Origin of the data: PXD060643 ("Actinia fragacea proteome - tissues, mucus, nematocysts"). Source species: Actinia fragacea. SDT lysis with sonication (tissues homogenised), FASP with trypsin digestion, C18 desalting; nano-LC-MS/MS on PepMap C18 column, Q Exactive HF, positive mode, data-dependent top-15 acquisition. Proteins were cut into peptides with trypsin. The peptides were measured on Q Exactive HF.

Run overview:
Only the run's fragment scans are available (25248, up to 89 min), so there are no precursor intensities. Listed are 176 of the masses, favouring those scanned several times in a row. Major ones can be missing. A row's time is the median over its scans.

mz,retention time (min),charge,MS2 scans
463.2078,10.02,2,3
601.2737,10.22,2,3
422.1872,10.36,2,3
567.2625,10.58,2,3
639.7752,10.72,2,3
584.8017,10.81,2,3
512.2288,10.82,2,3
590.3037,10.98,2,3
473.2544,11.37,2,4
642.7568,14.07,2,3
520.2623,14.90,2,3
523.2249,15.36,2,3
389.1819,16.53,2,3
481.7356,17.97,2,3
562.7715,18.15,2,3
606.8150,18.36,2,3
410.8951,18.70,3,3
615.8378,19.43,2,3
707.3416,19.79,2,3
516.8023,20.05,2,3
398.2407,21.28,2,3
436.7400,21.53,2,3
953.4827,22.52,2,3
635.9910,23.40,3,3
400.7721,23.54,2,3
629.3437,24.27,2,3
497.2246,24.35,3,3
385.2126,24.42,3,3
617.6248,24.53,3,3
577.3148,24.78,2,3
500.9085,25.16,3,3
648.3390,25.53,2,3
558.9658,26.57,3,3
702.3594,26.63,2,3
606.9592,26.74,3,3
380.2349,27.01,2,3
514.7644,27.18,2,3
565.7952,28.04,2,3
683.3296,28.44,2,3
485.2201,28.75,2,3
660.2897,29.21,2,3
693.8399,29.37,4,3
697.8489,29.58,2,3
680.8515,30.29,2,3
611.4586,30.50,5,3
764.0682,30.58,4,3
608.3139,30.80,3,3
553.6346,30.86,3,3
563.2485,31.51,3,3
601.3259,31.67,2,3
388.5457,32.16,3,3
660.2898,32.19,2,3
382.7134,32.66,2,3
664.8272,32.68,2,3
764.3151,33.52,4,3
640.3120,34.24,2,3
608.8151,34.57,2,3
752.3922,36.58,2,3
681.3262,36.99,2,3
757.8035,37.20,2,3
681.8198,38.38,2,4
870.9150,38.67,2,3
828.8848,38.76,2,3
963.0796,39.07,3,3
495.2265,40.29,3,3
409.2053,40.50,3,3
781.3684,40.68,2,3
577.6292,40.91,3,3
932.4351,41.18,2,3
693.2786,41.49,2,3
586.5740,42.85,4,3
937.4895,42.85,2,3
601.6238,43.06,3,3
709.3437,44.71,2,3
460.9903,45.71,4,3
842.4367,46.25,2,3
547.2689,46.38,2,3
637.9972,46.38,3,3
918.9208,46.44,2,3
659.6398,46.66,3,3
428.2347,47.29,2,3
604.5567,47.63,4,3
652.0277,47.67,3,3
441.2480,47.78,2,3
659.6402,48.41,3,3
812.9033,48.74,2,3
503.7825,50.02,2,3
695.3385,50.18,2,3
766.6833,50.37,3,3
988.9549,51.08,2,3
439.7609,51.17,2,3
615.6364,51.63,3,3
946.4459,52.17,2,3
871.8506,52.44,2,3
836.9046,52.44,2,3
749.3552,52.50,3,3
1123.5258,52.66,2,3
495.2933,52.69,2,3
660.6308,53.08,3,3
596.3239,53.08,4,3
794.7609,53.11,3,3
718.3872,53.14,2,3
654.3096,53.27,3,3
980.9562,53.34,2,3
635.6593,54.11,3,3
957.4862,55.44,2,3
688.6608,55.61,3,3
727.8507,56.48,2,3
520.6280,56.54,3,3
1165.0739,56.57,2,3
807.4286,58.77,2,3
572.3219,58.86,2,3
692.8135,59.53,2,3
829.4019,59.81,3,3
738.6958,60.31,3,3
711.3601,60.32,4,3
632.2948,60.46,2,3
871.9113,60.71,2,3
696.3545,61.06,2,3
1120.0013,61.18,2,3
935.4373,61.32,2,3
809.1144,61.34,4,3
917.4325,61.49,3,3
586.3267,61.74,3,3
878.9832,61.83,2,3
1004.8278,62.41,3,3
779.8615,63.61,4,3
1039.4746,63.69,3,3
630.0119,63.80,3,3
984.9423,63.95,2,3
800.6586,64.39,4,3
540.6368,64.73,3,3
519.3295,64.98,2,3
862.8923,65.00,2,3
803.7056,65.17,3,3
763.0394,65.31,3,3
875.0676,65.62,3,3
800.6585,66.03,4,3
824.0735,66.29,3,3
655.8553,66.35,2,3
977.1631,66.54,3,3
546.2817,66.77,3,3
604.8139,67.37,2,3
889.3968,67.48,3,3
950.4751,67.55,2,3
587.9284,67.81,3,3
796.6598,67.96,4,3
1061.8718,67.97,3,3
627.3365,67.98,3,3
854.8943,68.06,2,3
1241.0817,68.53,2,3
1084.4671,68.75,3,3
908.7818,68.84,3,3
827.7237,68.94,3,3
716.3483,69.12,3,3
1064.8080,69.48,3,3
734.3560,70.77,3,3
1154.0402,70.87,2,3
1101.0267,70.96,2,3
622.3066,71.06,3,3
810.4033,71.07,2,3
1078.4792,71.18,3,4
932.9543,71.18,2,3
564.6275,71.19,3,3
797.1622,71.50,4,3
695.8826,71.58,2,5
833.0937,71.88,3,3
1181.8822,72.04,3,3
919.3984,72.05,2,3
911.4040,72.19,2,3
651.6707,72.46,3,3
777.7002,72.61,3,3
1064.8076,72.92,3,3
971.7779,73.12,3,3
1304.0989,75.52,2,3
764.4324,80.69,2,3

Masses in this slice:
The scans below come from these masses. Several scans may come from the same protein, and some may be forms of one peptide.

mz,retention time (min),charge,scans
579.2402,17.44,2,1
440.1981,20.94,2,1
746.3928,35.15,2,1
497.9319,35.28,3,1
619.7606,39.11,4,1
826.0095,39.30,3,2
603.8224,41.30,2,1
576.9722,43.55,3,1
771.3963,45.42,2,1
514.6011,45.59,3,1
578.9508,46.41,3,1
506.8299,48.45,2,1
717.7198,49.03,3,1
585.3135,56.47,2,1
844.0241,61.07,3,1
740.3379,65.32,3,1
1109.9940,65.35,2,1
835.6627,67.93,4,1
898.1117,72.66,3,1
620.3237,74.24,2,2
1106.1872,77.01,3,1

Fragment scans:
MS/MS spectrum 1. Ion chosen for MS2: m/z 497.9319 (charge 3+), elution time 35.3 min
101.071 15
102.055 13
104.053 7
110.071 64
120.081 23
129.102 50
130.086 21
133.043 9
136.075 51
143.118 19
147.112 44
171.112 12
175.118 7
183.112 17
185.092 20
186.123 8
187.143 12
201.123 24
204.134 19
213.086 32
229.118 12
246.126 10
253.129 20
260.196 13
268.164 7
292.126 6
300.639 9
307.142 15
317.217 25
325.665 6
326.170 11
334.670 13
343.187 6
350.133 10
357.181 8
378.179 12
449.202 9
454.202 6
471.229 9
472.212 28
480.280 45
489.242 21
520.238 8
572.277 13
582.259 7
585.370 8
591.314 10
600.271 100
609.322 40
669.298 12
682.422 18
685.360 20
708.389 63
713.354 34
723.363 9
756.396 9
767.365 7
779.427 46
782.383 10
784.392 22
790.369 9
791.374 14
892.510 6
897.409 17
Likeliest peptide: ERGEQLAVEYGIK
Conf.: 0.99
Source protein: Ras-related protein Rab-8A-like (LOC116300906, A0A6P8IGA4, Actinia tenebrosa)
Fragment matches: 101.071 imm(Q) | 102.055 a1 | 129.102 y1-H2O | 130.086 y1-NH3 | 136.075 imm(Y) | 143.118 internal AV-CO | 147.112 y1 | 171.112 internal AV | 201.123 internal VE-CO | 229.118 internal VE | 260.196 y2 | 292.126 b5-NH3++ | 300.639 b5++ | 317.217 y3 | 350.133 internal EYG | 357.181 b6++ | 449.202 internal VEYG | 454.202 b4-H2O | 471.229 internal RGEQ | 472.212 b4 | 480.280 y4 | 572.277 a5 | 582.259 b5-H2O | 591.314 y5-H2O | 600.271 b5 | 609.322 y5 | 685.360 a6 | 708.389 y6 | 713.354 b6 | 756.396 a7 | 767.365 b7-NH3 | 779.427 y7 | 784.392 b7 | 892.510 y8

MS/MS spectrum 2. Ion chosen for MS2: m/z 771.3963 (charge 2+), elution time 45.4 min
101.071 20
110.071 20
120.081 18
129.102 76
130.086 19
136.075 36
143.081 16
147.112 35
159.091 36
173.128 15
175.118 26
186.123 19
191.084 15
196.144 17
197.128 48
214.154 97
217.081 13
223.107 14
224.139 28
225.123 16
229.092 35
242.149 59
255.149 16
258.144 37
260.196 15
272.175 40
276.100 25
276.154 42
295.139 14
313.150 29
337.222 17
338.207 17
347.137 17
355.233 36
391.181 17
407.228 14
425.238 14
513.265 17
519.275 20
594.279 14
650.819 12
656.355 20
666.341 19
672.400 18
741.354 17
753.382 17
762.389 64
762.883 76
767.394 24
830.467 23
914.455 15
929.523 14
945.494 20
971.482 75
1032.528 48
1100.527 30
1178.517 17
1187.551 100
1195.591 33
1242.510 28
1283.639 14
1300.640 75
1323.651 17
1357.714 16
Likeliest peptide: QLLSEGFTFKDEK
Conf.: 0.99
Source protein: Testin-like (LOC116301241, A0A6P8IHD7, Actinia tenebrosa)
Fragment matches: 101.071 a1 | 120.081 imm(F) | 129.102 y1-H2O | 130.086 y1-NH3 | 147.112 y1 | 214.154 a2 | 217.081 internal SE | 224.139 b2-H2O | 225.123 b2-NH3 | 242.149 b2 | 258.144 y2-H2O | 276.154 y2 | 337.222 b3-H2O | 338.207 b3-NH3 | 355.233 b3 | 391.181 y3 | 425.238 b4-NH3 | 519.275 y4 | 594.279 y10++ | 650.819 y11++ | 666.341 y5 | 762.389 p-H2O++ | 762.883 p-NH3++ | 767.394 y6 | 914.455 y7 | 971.482 y8 | 1100.527 y9 | 1187.551 y10 | 1300.640 y11

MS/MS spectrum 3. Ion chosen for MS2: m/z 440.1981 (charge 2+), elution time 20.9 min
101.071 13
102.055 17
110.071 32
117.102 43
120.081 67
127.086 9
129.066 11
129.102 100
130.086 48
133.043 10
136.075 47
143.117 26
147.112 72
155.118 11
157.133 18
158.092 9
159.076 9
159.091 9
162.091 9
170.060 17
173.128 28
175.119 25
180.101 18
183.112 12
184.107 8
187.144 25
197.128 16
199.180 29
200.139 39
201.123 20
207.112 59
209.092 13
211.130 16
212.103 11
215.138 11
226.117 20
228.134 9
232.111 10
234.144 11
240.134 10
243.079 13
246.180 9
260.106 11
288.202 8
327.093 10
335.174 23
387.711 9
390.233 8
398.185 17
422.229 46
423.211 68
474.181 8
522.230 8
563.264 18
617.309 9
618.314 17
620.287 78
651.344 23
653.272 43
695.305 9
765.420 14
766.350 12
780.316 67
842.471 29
Likeliest peptide: VC(cam)GPMGMK
Conf.: 0.99
Source protein: Piwi-like protein 1 (LOC116294737, A0A6P8HSQ4, Actinia tenebrosa)
Fragment matches: 129.102 y1-H2O | 130.086 y1-NH3 | 133.043 imm(C(cam)) | 147.112 y1 | 232.111 a2 | 260.106 b2 | 335.174 y3 | 563.264 y5 | 620.287 y6 | 780.316 y7

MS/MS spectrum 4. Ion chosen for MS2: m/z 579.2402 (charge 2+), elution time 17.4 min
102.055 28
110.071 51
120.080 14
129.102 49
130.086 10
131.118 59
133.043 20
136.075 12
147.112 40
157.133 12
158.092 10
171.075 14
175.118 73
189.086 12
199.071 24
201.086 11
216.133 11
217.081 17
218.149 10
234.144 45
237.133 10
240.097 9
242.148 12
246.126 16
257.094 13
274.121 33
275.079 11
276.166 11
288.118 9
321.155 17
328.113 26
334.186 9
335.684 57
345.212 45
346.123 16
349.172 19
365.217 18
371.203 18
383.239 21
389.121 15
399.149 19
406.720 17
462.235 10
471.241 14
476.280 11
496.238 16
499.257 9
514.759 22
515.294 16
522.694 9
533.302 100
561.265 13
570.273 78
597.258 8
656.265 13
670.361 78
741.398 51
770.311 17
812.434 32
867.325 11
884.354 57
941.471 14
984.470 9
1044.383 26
Likeliest peptide: LC(cam)NNC(cam)FDSK
Conf.: 0.99
Source protein: Testin-like (LOC116301241, A0A6P8IHD7, Actinia tenebrosa)
Fragment matches: 120.080 imm(F) | 129.102 y1-H2O | 130.086 y1-NH3 | 133.043 imm(C(cam)) | 147.112 y1 | 216.133 y2-H2O | 234.144 y2 | 246.126 a2 | 274.121 b2 | 349.172 y3 | 389.121 internal C(cam)NN | 496.238 y4 | 522.694 y8++ | 656.265 y5 | 770.311 y6 | 867.325 y7-NH3 | 884.354 y7 | 1044.383 y8

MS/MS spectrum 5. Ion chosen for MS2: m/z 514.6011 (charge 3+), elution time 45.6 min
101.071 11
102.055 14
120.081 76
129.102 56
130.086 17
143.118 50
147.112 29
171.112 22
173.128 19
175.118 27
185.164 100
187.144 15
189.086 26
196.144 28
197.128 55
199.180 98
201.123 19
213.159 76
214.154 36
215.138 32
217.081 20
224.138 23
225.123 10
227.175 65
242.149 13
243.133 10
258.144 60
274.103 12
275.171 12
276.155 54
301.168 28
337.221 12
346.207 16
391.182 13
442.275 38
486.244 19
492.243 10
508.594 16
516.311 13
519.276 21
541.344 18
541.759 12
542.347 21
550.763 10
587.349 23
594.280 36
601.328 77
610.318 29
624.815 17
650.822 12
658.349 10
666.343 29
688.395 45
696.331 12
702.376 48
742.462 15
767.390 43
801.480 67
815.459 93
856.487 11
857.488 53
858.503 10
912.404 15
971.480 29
The same neutral mass as scan 2, in a different charge state and at about the same time. Shared peaks include scan 2's y2, y3, y4, y5, y6, y8, y10++ and y11++.
Likeliest peptide: QLLSEGFTFKDEK
Conf.: 0.99
Source protein: Testin-like (LOC116301241, A0A6P8IHD7, Actinia tenebrosa)
Fragment matches: 101.071 a1 | 102.055 imm(E) | 120.081 imm(F) | 129.102 y1-H2O | 130.086 y1-NH3 | 147.112 y1 | 214.154 a2 | 224.138 b2-H2O | 225.123 b2-NH3 | 242.149 b2 | 258.144 y2-H2O | 274.103 internal SEG | 276.155 y2 | 337.221 b3-H2O | 391.182 y3 | 486.244 y8++ | 492.243 internal TFKD | 508.594 p-H2O+++ | 519.276 y4 | 541.759 y9-H2O++ | 550.763 y9++ | 594.280 y10++ | 610.318 b6-H2O | 624.815 b11-H2O++ | 650.822 y11++ | 666.343 y5 | 767.390 y6 | 971.480 y8

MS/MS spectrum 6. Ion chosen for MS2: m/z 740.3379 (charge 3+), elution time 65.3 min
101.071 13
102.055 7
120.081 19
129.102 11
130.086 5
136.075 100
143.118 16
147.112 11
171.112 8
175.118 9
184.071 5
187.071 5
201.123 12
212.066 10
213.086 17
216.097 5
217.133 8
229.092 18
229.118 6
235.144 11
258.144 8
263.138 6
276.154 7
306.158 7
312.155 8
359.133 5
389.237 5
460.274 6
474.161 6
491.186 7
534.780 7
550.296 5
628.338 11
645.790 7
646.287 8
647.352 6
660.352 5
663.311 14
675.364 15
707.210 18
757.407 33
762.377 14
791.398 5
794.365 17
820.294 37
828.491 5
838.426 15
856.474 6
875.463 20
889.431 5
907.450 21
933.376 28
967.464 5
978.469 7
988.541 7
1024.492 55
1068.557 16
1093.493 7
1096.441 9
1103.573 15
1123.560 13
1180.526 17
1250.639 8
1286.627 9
Likeliest peptide: C(cam)AGC(cam)EELIYVGEYSQAIEK
Conf.: 0.99
Source protein: Testin-like (LOC116301241, A0A6P8IHD7, Actinia tenebrosa)
Fragment matches: 101.071 imm(Q) | 102.055 imm(E) | 129.102 y1-H2O | 130.086 y1-NH3 | 136.075 imm(Y) | 147.112 y1 | 187.071 internal GE | 216.097 internal SQ | 235.144 internal YV-CO | 258.144 y2-H2O | 263.138 internal YV | 276.154 y2 | 389.237 y3 | 460.274 y4 | 675.364 y6 | 707.210 b6 | 820.294 b7 | 838.426 y7 | 933.376 b8 | 967.464 y8 | 1024.492 y9 | 1096.441 b9 | 1123.560 y10 | 1286.627 y11
Likely co-fragmented peptide: NNFDILVC(cam)IQDK/2 at m/z 739.87, with 229.092 b2 | 491.186 b4 | 663.311 y5 | 762.377 y6 | 875.463 y7 | 988.541 y8 | 1103.573 y9 | 1250.639 y10

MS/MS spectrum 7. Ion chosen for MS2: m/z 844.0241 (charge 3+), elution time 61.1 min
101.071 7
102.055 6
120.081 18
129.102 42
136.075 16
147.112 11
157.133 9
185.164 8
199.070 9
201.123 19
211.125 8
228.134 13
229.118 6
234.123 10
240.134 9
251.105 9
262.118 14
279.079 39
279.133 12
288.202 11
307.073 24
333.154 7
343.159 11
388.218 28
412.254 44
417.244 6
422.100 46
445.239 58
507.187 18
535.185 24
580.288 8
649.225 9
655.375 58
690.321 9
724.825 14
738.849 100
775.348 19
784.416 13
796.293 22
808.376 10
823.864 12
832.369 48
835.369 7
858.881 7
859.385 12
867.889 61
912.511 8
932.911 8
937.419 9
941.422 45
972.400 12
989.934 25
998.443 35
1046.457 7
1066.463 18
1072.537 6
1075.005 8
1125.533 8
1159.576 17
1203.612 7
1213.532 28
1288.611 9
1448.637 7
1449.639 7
Likeliest peptide: C(pyrocam)YDLNFANTC(cam)ESC(cam)KEPIGPGSK
Conf.: 0.75
Source protein: Testin-like (LOC116301241, A0A6P8IHD7, Actinia tenebrosa), if the peptide is right
Fragment matches: 102.055 imm(E) | 120.081 imm(F) | 129.102 y1-H2O | 136.075 imm(Y) | 147.112 y1 | 201.123 internal DL-CO | 228.134 internal LN | 229.118 internal DL | 234.123 internal NF-CO | 262.118 internal NF | 279.079 a2 | 307.073 b2 | 333.154 internal NFA | 343.159 internal DLN | 388.218 y4 | 422.100 b3 | 445.239 y5 | 507.187 a4 | 535.185 b4 | 580.288 y11++ | 649.225 b5 | 655.375 y7 | 724.825 y13++ | 775.348 y14++ | 784.416 y8 | 796.293 b6 | 823.864 y15-NH3++ | 832.369 y15++ | 858.881 y16-H2O++ | 859.385 y16-H2O++ iso1 | 867.889 y16++ | 912.511 y9 | 932.911 y17-NH3++ | 941.422 y17++ | 989.934 y18-NH3++ | 998.443 y18++ | 1072.537 y10 | 1159.576 y11 | 1288.611 y12 | 1448.637 y13 | 1449.639 y13 iso1

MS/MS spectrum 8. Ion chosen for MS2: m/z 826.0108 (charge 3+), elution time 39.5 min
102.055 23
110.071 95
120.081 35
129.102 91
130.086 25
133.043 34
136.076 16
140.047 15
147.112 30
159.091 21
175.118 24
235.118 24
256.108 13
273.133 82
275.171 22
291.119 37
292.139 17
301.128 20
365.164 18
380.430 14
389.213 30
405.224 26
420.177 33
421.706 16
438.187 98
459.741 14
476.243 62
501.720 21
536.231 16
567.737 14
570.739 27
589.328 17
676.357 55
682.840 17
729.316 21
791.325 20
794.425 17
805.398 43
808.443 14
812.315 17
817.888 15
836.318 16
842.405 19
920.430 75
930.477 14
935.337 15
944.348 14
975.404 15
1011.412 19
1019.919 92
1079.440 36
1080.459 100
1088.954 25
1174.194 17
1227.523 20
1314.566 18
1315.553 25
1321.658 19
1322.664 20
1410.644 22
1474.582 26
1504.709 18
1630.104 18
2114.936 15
Likeliest peptide: NWHPGHLC(cam)C(cam)SFC(cam)DESLSNQK
Conf.: 0.99
Source protein: Testin-like (LOC116301241, A0A6P8IHD7, Actinia tenebrosa)
Fragment matches: 102.055 imm(E) | 110.071 imm(H) | 120.081 imm(F) | 129.102 y1-H2O | 130.086 y1-NH3 | 133.043 imm(C(cam)) | 147.112 y1 | 159.091 imm(W) | 235.118 internal HP | 273.133 a2 | 275.171 y2 | 292.139 internal HPG | 301.128 b2 | 365.164 b6++ | 389.213 y3 | 405.224 internal PGHL | 420.177 b3-H2O | 421.706 b7++ | 438.187 b3 | 476.243 y4 | 501.720 b8++ | 589.328 y5 | 676.357 y6 | 729.316 b6 | 805.398 y7 | 836.318 b13++ | 842.405 b7 | 920.430 y8 | 935.337 b15-H2O++ | 944.348 b15++ | 1011.412 y17-NH3++ | 1019.919 y17++ | 1079.440 y18-H2O++ | 1080.459 y9 | 1227.523 y10 | 1314.566 y11 | 1474.582 y12

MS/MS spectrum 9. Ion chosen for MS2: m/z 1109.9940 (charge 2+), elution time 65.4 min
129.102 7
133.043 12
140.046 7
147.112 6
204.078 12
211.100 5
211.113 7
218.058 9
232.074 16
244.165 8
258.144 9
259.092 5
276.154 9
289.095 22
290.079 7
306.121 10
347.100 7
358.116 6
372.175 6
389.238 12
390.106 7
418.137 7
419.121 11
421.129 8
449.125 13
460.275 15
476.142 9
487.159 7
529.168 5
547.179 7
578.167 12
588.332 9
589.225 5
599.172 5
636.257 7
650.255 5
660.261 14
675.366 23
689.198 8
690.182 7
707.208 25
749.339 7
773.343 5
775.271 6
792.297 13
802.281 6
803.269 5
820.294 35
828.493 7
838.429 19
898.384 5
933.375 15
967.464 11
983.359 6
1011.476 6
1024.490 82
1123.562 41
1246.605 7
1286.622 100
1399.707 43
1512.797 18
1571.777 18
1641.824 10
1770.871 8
Same neutral mass as scan 6, in a different charge state and at about the same time. Shared peaks include scan 6's y3, y4, y6, y7, y8, y9, y10 and y11.
Likeliest peptide: C(cam)AGC(cam)EELIYVGEYSQAIEK
Conf.: 0.90
Source protein: Testin-like (LOC116301241, A0A6P8IHD7, Actinia tenebrosa)
Fragment matches: 129.102 y1-H2O | 133.043 a1 | 147.112 y1 | 204.078 a2 | 218.058 internal GC(cam) | 232.074 b2 | 258.144 y2-H2O | 259.092 internal EE | 276.154 y2 | 289.095 b3 | 290.079 internal C(cam)E | 347.100 internal GC(cam)E | 372.175 internal EEL | 389.238 y3 | 418.137 internal AGC(cam)E | 419.121 internal C(cam)EE | 421.129 a4 | 449.125 b4 | 460.275 y4 | 476.142 internal GC(cam)EE | 578.167 b5 | 588.332 y5 | 675.366 y6 | 689.198 b6-H2O | 707.208 b6 | 792.297 a7 | 802.281 b7-H2O | 820.294 b7 | 838.429 y7 | 933.375 b8 | 967.464 y8 | 1024.490 y9 | 1123.562 y10 | 1286.622 y11 | 1399.707 y12 | 1512.797 y13 | 1641.824 y14 | 1770.871 y15

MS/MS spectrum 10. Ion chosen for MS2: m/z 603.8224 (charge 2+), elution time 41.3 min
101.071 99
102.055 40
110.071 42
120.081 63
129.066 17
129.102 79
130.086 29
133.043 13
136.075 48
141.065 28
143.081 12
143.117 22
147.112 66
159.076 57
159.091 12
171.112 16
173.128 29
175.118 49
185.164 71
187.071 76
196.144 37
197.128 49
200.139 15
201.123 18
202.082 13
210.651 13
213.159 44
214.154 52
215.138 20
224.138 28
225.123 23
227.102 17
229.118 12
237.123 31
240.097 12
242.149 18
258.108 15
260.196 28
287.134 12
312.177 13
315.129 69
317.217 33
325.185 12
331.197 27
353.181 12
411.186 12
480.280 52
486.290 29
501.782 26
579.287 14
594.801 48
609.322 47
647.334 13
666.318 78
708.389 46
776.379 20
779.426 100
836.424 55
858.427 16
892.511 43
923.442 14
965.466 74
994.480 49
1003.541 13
Relative to scan 1, this peptide measures about 285.14 Da lighter. Shared peaks include that scan's y1, y2, y3, y4, y5, y6, y7 and y8. Moved by the same mass: scan 1's b4 to 187.071 (b2 here), b5 to 315.129 (b3 here).
Likeliest peptide: GEQLAVEYGIK
Conf.: 0.99
Source protein: Ras-related protein Rab-8A-like (LOC116300906, A0A6P8IGA4, Actinia tenebrosa)
Fragment matches: 101.071 imm(Q) | 102.055 imm(E) | 129.102 y1-H2O | 130.086 y1-NH3 | 136.075 imm(Y) | 147.112 y1 | 159.076 a2 | 187.071 b2 | 260.196 y2 | 287.134 a3 | 315.129 b3 | 317.217 y3 | 411.186 b4-NH3 | 480.280 y4 | 501.782 y9-H2O++ | 609.322 y5 | 708.389 y6 | 779.426 y7 | 892.511 y8 | 1003.541 y9-NH3
Likely co-fragmented peptide: QLEGISFQER/2 at m/z 603.81, with 175.118 y1 | 242.149 b2 | 579.287 y4 | 666.318 y5 | 836.424 y7 | 965.466 y8

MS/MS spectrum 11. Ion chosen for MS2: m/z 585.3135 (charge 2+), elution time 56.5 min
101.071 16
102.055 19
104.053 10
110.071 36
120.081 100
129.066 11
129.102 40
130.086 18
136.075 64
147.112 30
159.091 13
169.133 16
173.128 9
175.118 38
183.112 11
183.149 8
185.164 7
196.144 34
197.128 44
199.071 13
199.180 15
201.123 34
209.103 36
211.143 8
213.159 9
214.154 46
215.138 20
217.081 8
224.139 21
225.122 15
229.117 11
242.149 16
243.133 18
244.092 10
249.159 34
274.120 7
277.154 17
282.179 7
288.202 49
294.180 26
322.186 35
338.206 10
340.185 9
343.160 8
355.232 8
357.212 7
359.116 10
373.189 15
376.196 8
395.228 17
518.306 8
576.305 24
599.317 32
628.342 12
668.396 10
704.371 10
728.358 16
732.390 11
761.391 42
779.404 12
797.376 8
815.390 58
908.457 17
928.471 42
Relative to scan 2, this peptide measures about 372.17 Da lighter. Recurring here: scan 2's b2, b3 and y1. Shifted by that mass: scan 2's y5 to 294.180 (y2 here), y6 to 395.228 (y3 here), y8 to 599.317 (y5 here), y9 to 728.358 (y6 here), y10 to 815.390 (y7 here).
Likeliest peptide: QLLSEGFTFK
Conf.: 0.99
Source protein: Testin-like (LOC116301241, A0A6P8IHD7, Actinia tenebrosa)
Fragment matches: 101.071 a1 | 102.055 imm(E) | 120.081 imm(F) | 129.102 y1-H2O | 130.086 y1-NH3 | 147.112 y1 | 214.154 a2 | 224.139 b2-H2O | 225.122 b2-NH3 | 242.149 b2 | 277.154 y2-NH3 | 294.180 y2 | 338.206 b3-NH3 | 355.232 b3 | 395.228 y3 | 576.305 p-H2O++ | 599.317 y5 | 728.358 y6 | 797.376 y7-H2O | 815.390 y7 | 928.471 y8

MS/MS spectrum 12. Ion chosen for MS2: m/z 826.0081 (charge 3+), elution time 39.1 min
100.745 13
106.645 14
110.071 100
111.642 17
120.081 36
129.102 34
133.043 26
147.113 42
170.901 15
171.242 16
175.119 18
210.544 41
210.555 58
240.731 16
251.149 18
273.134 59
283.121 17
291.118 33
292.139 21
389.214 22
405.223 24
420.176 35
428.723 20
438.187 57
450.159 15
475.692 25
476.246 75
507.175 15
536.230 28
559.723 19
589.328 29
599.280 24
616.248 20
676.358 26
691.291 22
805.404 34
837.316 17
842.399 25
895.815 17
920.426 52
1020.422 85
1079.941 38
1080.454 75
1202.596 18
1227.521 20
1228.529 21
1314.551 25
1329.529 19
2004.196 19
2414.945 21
Same precursor as scan 8 and at about the same time. Recurring here: scan 8's y4, y5, y6, y7, y8, y9, y10 and y11.
Likeliest peptide: NWHPGHLC(cam)C(cam)SFC(cam)DESLSNQK
Conf.: 0.90
Source protein: Testin-like (LOC116301241, A0A6P8IHD7, Actinia tenebrosa)
Fragment matches: 110.071 imm(H) | 120.081 imm(F) | 129.102 y1-H2O | 133.043 imm(C(cam)) | 147.113 y1 | 251.149 internal HL | 273.134 a2 | 283.121 b2-H2O | 292.139 internal HPG | 389.214 y3 | 405.223 internal PGHL | 420.176 b3-H2O | 438.187 b3 | 476.246 y4 | 589.328 y5 | 616.248 b10-H2O++ | 676.358 y6 | 805.404 y7 | 842.399 b7 | 920.426 y8 | 1079.941 y18-NH3++ | 1080.454 y9 | 1227.521 y10 | 1228.529 y10 iso1 | 1314.551 y11

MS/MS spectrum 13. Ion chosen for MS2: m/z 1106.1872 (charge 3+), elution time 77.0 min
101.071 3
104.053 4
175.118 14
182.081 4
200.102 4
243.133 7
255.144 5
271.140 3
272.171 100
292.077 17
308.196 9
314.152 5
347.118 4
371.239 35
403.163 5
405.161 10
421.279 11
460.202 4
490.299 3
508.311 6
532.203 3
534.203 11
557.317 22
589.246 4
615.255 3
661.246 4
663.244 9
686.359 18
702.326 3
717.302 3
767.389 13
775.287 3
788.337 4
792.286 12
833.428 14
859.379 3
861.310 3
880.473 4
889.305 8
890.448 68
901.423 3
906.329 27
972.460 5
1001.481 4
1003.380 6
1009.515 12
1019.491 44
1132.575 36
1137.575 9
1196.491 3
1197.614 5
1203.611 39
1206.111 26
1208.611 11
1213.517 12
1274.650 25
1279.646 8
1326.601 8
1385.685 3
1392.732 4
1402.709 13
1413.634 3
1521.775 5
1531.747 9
Likeliest peptide: MC(cam)VE(me)EENPPILSGSDLEQAALEGFEWVPR
Conf.: 0.50
Source protein: Testin-like (LOC116301241, A0A6P8IHD7, Actinia tenebrosa), if the peptide is right
Fragment matches: 101.071 imm(Q) | 104.053 imm(M) | 175.118 y1 | 200.102 internal QA | 243.133 internal VE(me) | 255.144 y2-NH3 | 271.140 internal QAA | 272.171 y2 | 292.077 b2 | 308.196 internal PPI | 347.118 internal SGSD | 371.239 y3 | 403.163 internal C(cam)VE(me) | 421.279 internal PPIL | 508.311 internal PPILS | 532.203 internal C(cam)VE(me)E | 534.203 b4 | 557.317 y4 | 663.244 b5 | 686.359 y5 | 792.286 b6 | 833.428 y6 | 889.305 b7-NH3 | 890.448 y7 | 906.329 b7 | 1001.481 y8-H2O | 1003.380 b8 | 1019.491 y8 | 1132.575 y9 | 1196.491 b10-NH3 | 1203.611 y10 | 1206.111 y22++ | 1213.517 b10 | 1274.650 y11 | 1326.601 b11 | 1385.685 y12-NH3 | 1402.709 y12 | 1413.634 b12 | 1531.747 y13

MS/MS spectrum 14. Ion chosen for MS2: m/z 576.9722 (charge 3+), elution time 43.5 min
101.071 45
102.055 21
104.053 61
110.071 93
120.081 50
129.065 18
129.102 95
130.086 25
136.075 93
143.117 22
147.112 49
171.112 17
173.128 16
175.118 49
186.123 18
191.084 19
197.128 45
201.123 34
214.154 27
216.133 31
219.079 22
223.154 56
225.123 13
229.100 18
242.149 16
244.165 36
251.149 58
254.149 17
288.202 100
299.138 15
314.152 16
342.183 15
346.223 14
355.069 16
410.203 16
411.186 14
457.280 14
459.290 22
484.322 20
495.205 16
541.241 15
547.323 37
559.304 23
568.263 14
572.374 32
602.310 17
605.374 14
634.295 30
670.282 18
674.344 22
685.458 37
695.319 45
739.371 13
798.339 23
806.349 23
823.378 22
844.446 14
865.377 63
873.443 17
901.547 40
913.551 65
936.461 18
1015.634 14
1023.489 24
Likeliest peptide: QIADMEQPMLISKPK
Conf.: 0.99
Source protein: Piwi-like protein 1 (LOC116294737, A0A6P8HSQ4, Actinia tenebrosa)
Fragment matches: 101.071 a1 | 102.055 imm(E) | 104.053 imm(M) | 129.102 y1-H2O | 130.086 y1-NH3 | 147.112 y1 | 214.154 a2 | 225.123 b2-NH3 | 242.149 b2 | 244.165 y2 | 342.183 internal PML | 410.203 b4-H2O | 411.186 b4-NH3 | 457.280 y8++ | 459.290 y4 | 541.241 b5-H2O | 572.374 y5 | 670.282 b6-H2O | 685.458 y6 | 798.339 b7-H2O | 913.551 y8

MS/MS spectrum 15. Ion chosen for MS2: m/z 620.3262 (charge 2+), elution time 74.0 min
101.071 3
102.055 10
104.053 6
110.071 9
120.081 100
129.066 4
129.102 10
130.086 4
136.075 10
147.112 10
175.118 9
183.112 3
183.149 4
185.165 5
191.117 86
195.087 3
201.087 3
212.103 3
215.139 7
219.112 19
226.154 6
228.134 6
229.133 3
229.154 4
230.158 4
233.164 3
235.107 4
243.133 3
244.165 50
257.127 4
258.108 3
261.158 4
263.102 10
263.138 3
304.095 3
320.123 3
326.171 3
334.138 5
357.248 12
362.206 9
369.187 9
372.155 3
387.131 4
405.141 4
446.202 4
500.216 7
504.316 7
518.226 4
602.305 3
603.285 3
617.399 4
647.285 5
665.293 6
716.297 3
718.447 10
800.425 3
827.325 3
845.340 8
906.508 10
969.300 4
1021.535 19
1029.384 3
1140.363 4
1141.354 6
Likeliest peptide: AFDGMTLFLPK
Conf.: 0.99
Source protein: Piwi-like protein 1 (LOC116294737, A0A6P8HSQ4, Actinia tenebrosa)
Fragment matches: 104.053 imm(M) | 120.081 imm(F) | 129.102 y1-H2O | 130.086 y1-NH3 | 147.112 y1 | 191.117 a2 | 215.139 internal TL | 219.112 b2 | 226.154 y2-H2O | 233.164 internal LF-CO | 235.107 internal FD-CO | 244.165 y2 | 261.158 internal LF | 263.102 internal FD | 304.095 internal DGM | 320.123 internal FDG | 334.138 b3 | 357.248 y3 | 362.206 internal TLF | 405.141 internal DGMT | 504.316 y4 | 617.399 y5 | 718.447 y6 | 906.508 y8 | 1021.535 y9

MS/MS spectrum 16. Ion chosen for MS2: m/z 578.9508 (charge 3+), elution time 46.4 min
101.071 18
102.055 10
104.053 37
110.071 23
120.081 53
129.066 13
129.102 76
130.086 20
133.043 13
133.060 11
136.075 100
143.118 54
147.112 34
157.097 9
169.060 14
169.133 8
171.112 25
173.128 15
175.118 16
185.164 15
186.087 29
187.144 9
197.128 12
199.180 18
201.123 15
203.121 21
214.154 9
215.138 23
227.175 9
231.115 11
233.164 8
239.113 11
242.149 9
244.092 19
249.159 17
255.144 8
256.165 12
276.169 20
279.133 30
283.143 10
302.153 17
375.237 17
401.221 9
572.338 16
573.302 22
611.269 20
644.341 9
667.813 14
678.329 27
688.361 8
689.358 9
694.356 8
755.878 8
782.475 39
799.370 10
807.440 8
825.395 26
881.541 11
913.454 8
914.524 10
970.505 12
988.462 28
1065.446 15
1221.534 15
Likeliest peptide: GLMVIGVDTYHDSAEK
Conf.: 0.90
Source protein: Piwi-like protein 1 (LOC116294737, A0A6P8HSQ4, Actinia tenebrosa)
Fragment matches: 102.055 imm(E) | 104.053 imm(M) | 110.071 imm(H) | 129.102 y1-H2O | 130.086 y1-NH3 | 136.075 imm(Y) | 143.118 a2 | 147.112 y1 | 171.112 b2 | 302.153 b3 | 401.221 b4 | 611.269 y11++ | 667.813 y12++ | 1065.446 y9 | 1221.534 y11

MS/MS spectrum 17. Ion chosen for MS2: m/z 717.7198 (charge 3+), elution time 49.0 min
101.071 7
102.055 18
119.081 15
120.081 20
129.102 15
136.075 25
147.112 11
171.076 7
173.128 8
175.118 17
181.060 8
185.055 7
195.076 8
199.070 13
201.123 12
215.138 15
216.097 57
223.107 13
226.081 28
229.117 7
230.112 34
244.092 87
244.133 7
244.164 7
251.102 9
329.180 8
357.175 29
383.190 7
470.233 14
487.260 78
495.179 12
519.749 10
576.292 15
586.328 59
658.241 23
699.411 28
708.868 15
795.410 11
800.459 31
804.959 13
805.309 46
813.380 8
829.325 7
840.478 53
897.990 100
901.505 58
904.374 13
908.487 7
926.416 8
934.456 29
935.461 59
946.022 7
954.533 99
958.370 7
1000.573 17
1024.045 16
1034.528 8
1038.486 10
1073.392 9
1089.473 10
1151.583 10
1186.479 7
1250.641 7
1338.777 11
Likeliest peptide: NELDANRPQIVTTIVPTNR
Conf.: 0.99
Source protein: Piwi-like protein 1 (LOC116294737, A0A6P8HSQ4, Actinia tenebrosa)
Fragment matches: 101.071 imm(Q) | 102.055 imm(E) | 173.128 internal VT-CO | 175.118 y1 | 201.123 internal VT | 215.138 internal TI | 216.097 a2 | 226.081 b2-H2O | 229.117 internal LD | 244.092 b2 | 244.133 y4++ | 329.180 a3 | 357.175 b3 | 470.233 y4-NH3 | 487.260 y4 | 519.749 b9++ | 576.292 b10++ | 586.328 y5 | 699.411 y6 | 800.459 y7 | 804.959 y14++ | 813.380 b7 | 840.478 y15++ | 897.990 y16++ | 901.505 y8 | 946.022 y17-NH3++ | 954.533 y17++ | 1000.573 y9 | 1038.486 b9 | 1151.583 b10 | 1250.641 b11 | 1338.777 y12
Likely co-fragmented peptide: TQVEPALGSHKDDTALNDAVFYC(cam)C(cam)R/4 at m/z 717.58, with 230.112 b2 | 495.179 y3 | 658.241 y4 | 805.309 y5 | 904.374 y6

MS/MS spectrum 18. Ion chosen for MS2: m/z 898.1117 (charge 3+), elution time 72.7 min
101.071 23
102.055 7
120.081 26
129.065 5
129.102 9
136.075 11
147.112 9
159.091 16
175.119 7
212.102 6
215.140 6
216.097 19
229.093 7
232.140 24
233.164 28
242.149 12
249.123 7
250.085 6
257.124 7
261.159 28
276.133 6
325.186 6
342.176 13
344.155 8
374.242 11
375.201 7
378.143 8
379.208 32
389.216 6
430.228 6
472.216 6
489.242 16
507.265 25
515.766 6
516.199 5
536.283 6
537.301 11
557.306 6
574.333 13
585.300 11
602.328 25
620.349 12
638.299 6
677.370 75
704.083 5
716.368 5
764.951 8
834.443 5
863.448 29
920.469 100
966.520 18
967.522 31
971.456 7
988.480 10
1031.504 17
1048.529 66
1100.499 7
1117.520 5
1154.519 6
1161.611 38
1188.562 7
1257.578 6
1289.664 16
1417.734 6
Likeliest peptide: FINNINSNAEASQQLQGWGLQFGR
Conf.: 0.99
Source protein: Piwi-like protein 1 (LOC116294737, A0A6P8HSQ4, Actinia tenebrosa)
Fragment matches: 101.071 imm(Q) | 102.055 imm(E) | 120.081 imm(F) | 159.091 imm(W) | 175.119 y1 | 216.097 internal SQ | 229.093 internal NN | 232.140 y2 | 233.164 a2 | 242.149 internal QL | 257.124 internal QQ | 261.159 b2 | 276.133 internal QF | 342.176 internal INN | 344.155 internal SQQ | 375.201 b3 | 379.208 y3 | 389.216 internal LQF | 472.216 b4-NH3 | 489.242 b4 | 507.265 y4 | 574.333 a5 | 585.300 b5-NH3 | 602.328 b5 | 620.349 y5 | 677.370 y6 | 716.368 b6 | 863.448 y7 | 920.469 y8 | 971.456 b9-NH3 | 988.480 b9 | 1031.504 y9-NH3 | 1048.529 y9 | 1100.499 b10-NH3 | 1117.520 b10 | 1161.611 y10 | 1188.562 b11 | 1257.578 b12-H2O | 1289.664 y11 | 1417.734 y12

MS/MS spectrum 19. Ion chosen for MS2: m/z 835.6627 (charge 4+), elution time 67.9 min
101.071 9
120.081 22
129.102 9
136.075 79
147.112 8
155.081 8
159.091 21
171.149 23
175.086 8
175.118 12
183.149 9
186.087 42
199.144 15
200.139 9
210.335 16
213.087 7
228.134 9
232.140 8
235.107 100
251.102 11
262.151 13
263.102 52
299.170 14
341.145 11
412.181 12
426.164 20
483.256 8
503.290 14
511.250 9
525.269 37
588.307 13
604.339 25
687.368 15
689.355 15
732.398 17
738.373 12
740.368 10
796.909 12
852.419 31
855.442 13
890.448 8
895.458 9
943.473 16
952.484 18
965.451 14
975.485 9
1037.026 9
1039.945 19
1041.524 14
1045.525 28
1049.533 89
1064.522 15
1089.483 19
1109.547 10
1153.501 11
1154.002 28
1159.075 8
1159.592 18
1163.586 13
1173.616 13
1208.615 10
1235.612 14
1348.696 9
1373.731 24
Likeliest peptide: DFYSPDQAVNIPQHHLELWPGYQTSIQR
Conf.: 0.99
Source protein: Piwi-like protein 1 (LOC116294737, A0A6P8HSQ4, Actinia tenebrosa)
Fragment matches: 101.071 imm(Q) | 120.081 imm(F) | 136.075 imm(Y) | 155.081 internal PG | 159.091 imm(W) | 175.118 y1 | 200.139 internal NI-CO | 213.087 internal PD | 228.134 internal NI | 235.107 a2 | 251.102 internal YS | 263.102 b2 | 299.170 internal QAV | 341.145 internal PDQ | 412.181 internal PDQA | 426.164 b3 | 503.290 y4 | 511.250 internal PDQAV | 525.269 y9++ | 604.339 y5 | 732.398 y6 | 855.442 y14-H2O++ | 895.458 y7 | 952.484 y8 | 1045.525 y17++ | 1049.533 y9 | 1208.615 y20++ | 1235.612 y10 | 1348.696 y11

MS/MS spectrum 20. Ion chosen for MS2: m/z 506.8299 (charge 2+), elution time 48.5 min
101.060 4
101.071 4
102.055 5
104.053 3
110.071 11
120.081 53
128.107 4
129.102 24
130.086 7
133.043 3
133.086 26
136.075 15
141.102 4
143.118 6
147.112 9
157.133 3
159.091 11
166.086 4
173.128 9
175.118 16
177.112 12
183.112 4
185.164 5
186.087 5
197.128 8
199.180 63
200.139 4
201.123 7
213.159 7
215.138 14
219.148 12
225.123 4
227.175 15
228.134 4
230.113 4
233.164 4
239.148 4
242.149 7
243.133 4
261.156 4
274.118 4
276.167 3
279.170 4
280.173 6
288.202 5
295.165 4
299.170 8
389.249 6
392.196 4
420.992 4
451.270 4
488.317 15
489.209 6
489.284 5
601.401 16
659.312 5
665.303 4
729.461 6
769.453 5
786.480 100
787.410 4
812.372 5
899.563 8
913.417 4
Likeliest peptide: LIGQIVLTR
Conf.: 0.99
Source protein: Piwi-like protein 1 (LOC116294737, A0A6P8HSQ4, Actinia tenebrosa)
Fragment matches: 101.071 imm(Q) | 175.118 y1 | 199.180 a2 | 227.175 b2 | 276.167 y2 | 299.170 internal IGQ | 389.249 y3 | 488.317 y4 | 601.401 y5 | 729.461 y6 | 769.453 y7-NH3 | 786.480 y7 | 899.563 y8

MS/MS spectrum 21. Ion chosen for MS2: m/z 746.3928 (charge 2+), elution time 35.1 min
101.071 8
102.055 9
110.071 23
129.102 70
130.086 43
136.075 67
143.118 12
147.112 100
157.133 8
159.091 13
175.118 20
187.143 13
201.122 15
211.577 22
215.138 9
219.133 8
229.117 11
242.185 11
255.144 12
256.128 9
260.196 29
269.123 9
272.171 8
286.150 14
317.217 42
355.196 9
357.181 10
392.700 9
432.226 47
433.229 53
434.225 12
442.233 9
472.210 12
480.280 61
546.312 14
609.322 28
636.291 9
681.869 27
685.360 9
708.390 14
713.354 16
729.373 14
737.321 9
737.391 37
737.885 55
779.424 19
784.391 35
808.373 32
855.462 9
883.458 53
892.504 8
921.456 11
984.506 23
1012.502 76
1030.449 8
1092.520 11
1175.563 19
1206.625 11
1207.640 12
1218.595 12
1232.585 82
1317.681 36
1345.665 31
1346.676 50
Same neutral mass as scan 1, in a different charge state and at about the same time. Recurring here: scan 1's y1, y2, y3, y4, y5, y6, y7 and y8.
Likeliest peptide: ERGEQLAVEYGIK
Conf.: 0.99
Source protein: Ras-related protein Rab-8A-like (LOC116300906, A0A6P8IGA4, Actinia tenebrosa)
Fragment matches: 101.071 imm(Q) | 102.055 a1 | 129.102 y1-H2O | 130.086 y1-NH3 | 136.075 imm(Y) | 147.112 y1 | 201.122 internal VE-CO | 229.117 internal VE | 242.185 y2-H2O | 260.196 y2 | 269.123 b2-NH3 | 286.150 b2 | 317.217 y3 | 357.181 b6++ | 392.700 b7++ | 433.229 b8-H2O++ | 442.233 b8++ | 472.210 b4 | 480.280 y4 | 609.322 y5 | 681.869 y12++ | 685.360 a6 | 708.390 y6 | 713.354 b6 | 737.391 p-H2O++ | 779.424 y7 | 784.391 b7 | 855.462 a8 | 883.458 b8 | 892.504 y8 | 984.506 a9 | 1012.502 b9 | 1175.563 b10 | 1206.625 y11 | 1232.585 b11 | 1317.681 a12 | 1345.665 b12 | 1346.676 b12 iso1

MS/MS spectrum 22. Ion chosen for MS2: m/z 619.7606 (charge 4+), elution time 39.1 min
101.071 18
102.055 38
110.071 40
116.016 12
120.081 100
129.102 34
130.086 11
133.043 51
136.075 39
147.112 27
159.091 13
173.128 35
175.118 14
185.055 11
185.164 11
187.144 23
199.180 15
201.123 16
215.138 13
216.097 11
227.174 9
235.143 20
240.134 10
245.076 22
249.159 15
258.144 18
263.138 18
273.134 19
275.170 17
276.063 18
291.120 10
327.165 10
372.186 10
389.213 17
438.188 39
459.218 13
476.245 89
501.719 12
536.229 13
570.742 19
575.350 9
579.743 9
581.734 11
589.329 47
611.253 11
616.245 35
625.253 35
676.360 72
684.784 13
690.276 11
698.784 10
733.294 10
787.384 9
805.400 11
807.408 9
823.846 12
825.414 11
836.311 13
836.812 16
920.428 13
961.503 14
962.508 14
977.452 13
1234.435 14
The same neutral mass as scan 8, in a different charge state and at about the same time. Shared peaks include that scan's y1, y2, y3, y4, y5, y6, y7 and y8.
Likeliest peptide: NWHPGHLC(cam)C(cam)SFC(cam)DESLSNQK
Conf.: 0.99
Source protein: Testin-like (LOC116301241, A0A6P8IHD7, Actinia tenebrosa)
Fragment matches: 101.071 imm(Q) | 102.055 imm(E) | 110.071 imm(H) | 120.081 imm(F) | 129.102 y1-H2O | 130.086 y1-NH3 | 133.043 imm(C(cam)) | 147.112 y1 | 159.091 imm(W) | 173.128 internal SL-CO | 201.123 internal SL | 245.076 internal DE | 258.144 y2-NH3 | 273.134 a2 | 275.170 y2 | 276.063 internal C(cam)D | 372.186 y3-NH3 | 389.213 y3 | 438.188 b3 | 459.218 y4-NH3 | 476.245 y4 | 501.719 b8++ | 581.734 b9++ | 589.329 y5 | 616.245 b10-H2O++ | 625.253 b10++ | 676.360 y6 | 690.276 b11-NH3++ | 698.784 b11++ | 787.384 y7-H2O | 805.400 y7 | 836.311 b13++ | 836.812 b13++ iso1 | 920.428 y8

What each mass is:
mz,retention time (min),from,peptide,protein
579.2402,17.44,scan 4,LC(cam)NNC(cam)FDSK,Testin-like (A0A6P8IHD7)
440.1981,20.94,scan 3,VC(cam)GPMGMK,Piwi-like protein 1 (A0A6P8HSQ4)
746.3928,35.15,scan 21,ERGEQLAVEYGIK,Ras-related protein Rab-8A-like (A0A6P8IGA4)
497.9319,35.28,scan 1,ERGEQLAVEYGIK,Ras-related protein Rab-8A-like (A0A6P8IGA4)
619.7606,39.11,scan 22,NWHPGHLC(cam)C(cam)SFC(cam)DESLSNQK,Testin-like (A0A6P8IHD7)
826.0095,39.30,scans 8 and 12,NWHPGHLC(cam)C(cam)SFC(cam)DESLSNQK,Testin-like (A0A6P8IHD7)
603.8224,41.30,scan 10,GEQLAVEYGIK,Ras-related protein Rab-8A-like (A0A6P8IGA4)
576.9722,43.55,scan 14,QIADMEQPMLISKPK,Piwi-like protein 1 (A0A6P8HSQ4)
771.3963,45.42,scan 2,QLLSEGFTFKDEK,Testin-like (A0A6P8IHD7)
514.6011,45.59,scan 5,QLLSEGFTFKDEK,Testin-like (A0A6P8IHD7)
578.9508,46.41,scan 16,GLMVIGVDTYHDSAEK,Piwi-like protein 1 (A0A6P8HSQ4)
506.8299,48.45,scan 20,LIGQIVLTR,Piwi-like protein 1 (A0A6P8HSQ4)
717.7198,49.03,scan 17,NELDANRPQIVTTIVPTNR,Piwi-like protein 1 (A0A6P8HSQ4)
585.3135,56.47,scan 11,QLLSEGFTFK,Testin-like (A0A6P8IHD7)
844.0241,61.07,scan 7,C(pyrocam)YDLNFANTC(cam)ESC(cam)KEPIGPGSK (uncertain),"Testin-like (A0A6P8IHD7), if the peptide is right"
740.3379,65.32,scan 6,C(cam)AGC(cam)EELIYVGEYSQAIEK,Testin-like (A0A6P8IHD7)
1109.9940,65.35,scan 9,C(cam)AGC(cam)EELIYVGEYSQAIEK,Testin-like (A0A6P8IHD7)
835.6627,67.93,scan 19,DFYSPDQAVNIPQHHLELWPGYQTSIQR,Piwi-like protein 1 (A0A6P8HSQ4)
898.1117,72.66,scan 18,FINNINSNAEASQQLQGWGLQFGR,Piwi-like protein 1 (A0A6P8HSQ4)
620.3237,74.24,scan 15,AFDGMTLFLPK,Piwi-like protein 1 (A0A6P8HSQ4)
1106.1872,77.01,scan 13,MC(cam)VE(me)EENPPILSGSDLEQAALEGFEWVPR (uncertain),"Testin-like (A0A6P8IHD7), if the peptide is right"

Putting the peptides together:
- Scans 1, 10 and 21: 2 peptides of Ras-related protein Rab-8A-like (LOC116300906, A0A6P8IGA4, Actinia tenebrosa). These scans cover residues 134-146 of its 207 residues.
- Scans 2, 4, 5, 6, 8, 9, 11, 12 and 22: 5 peptides of Testin-like (LOC116301241, A0A6P8IHD7, Actinia tenebrosa). These scans cover residues 258-296, 352-364 and 427-435 of its 553 residues. Scans 7 and 13 may belong here too.
- Scans 3, 14, 15, 16, 17, 18, 19 and 20: 8 peptides of Piwi-like protein 1 (LOC116294737, A0A6P8HSQ4, Actinia tenebrosa). These scans cover residues 188-198, 262-289, 333-341, 382-396, 453-476, 547-554, 577-595 and 656-671 of its 899 residues.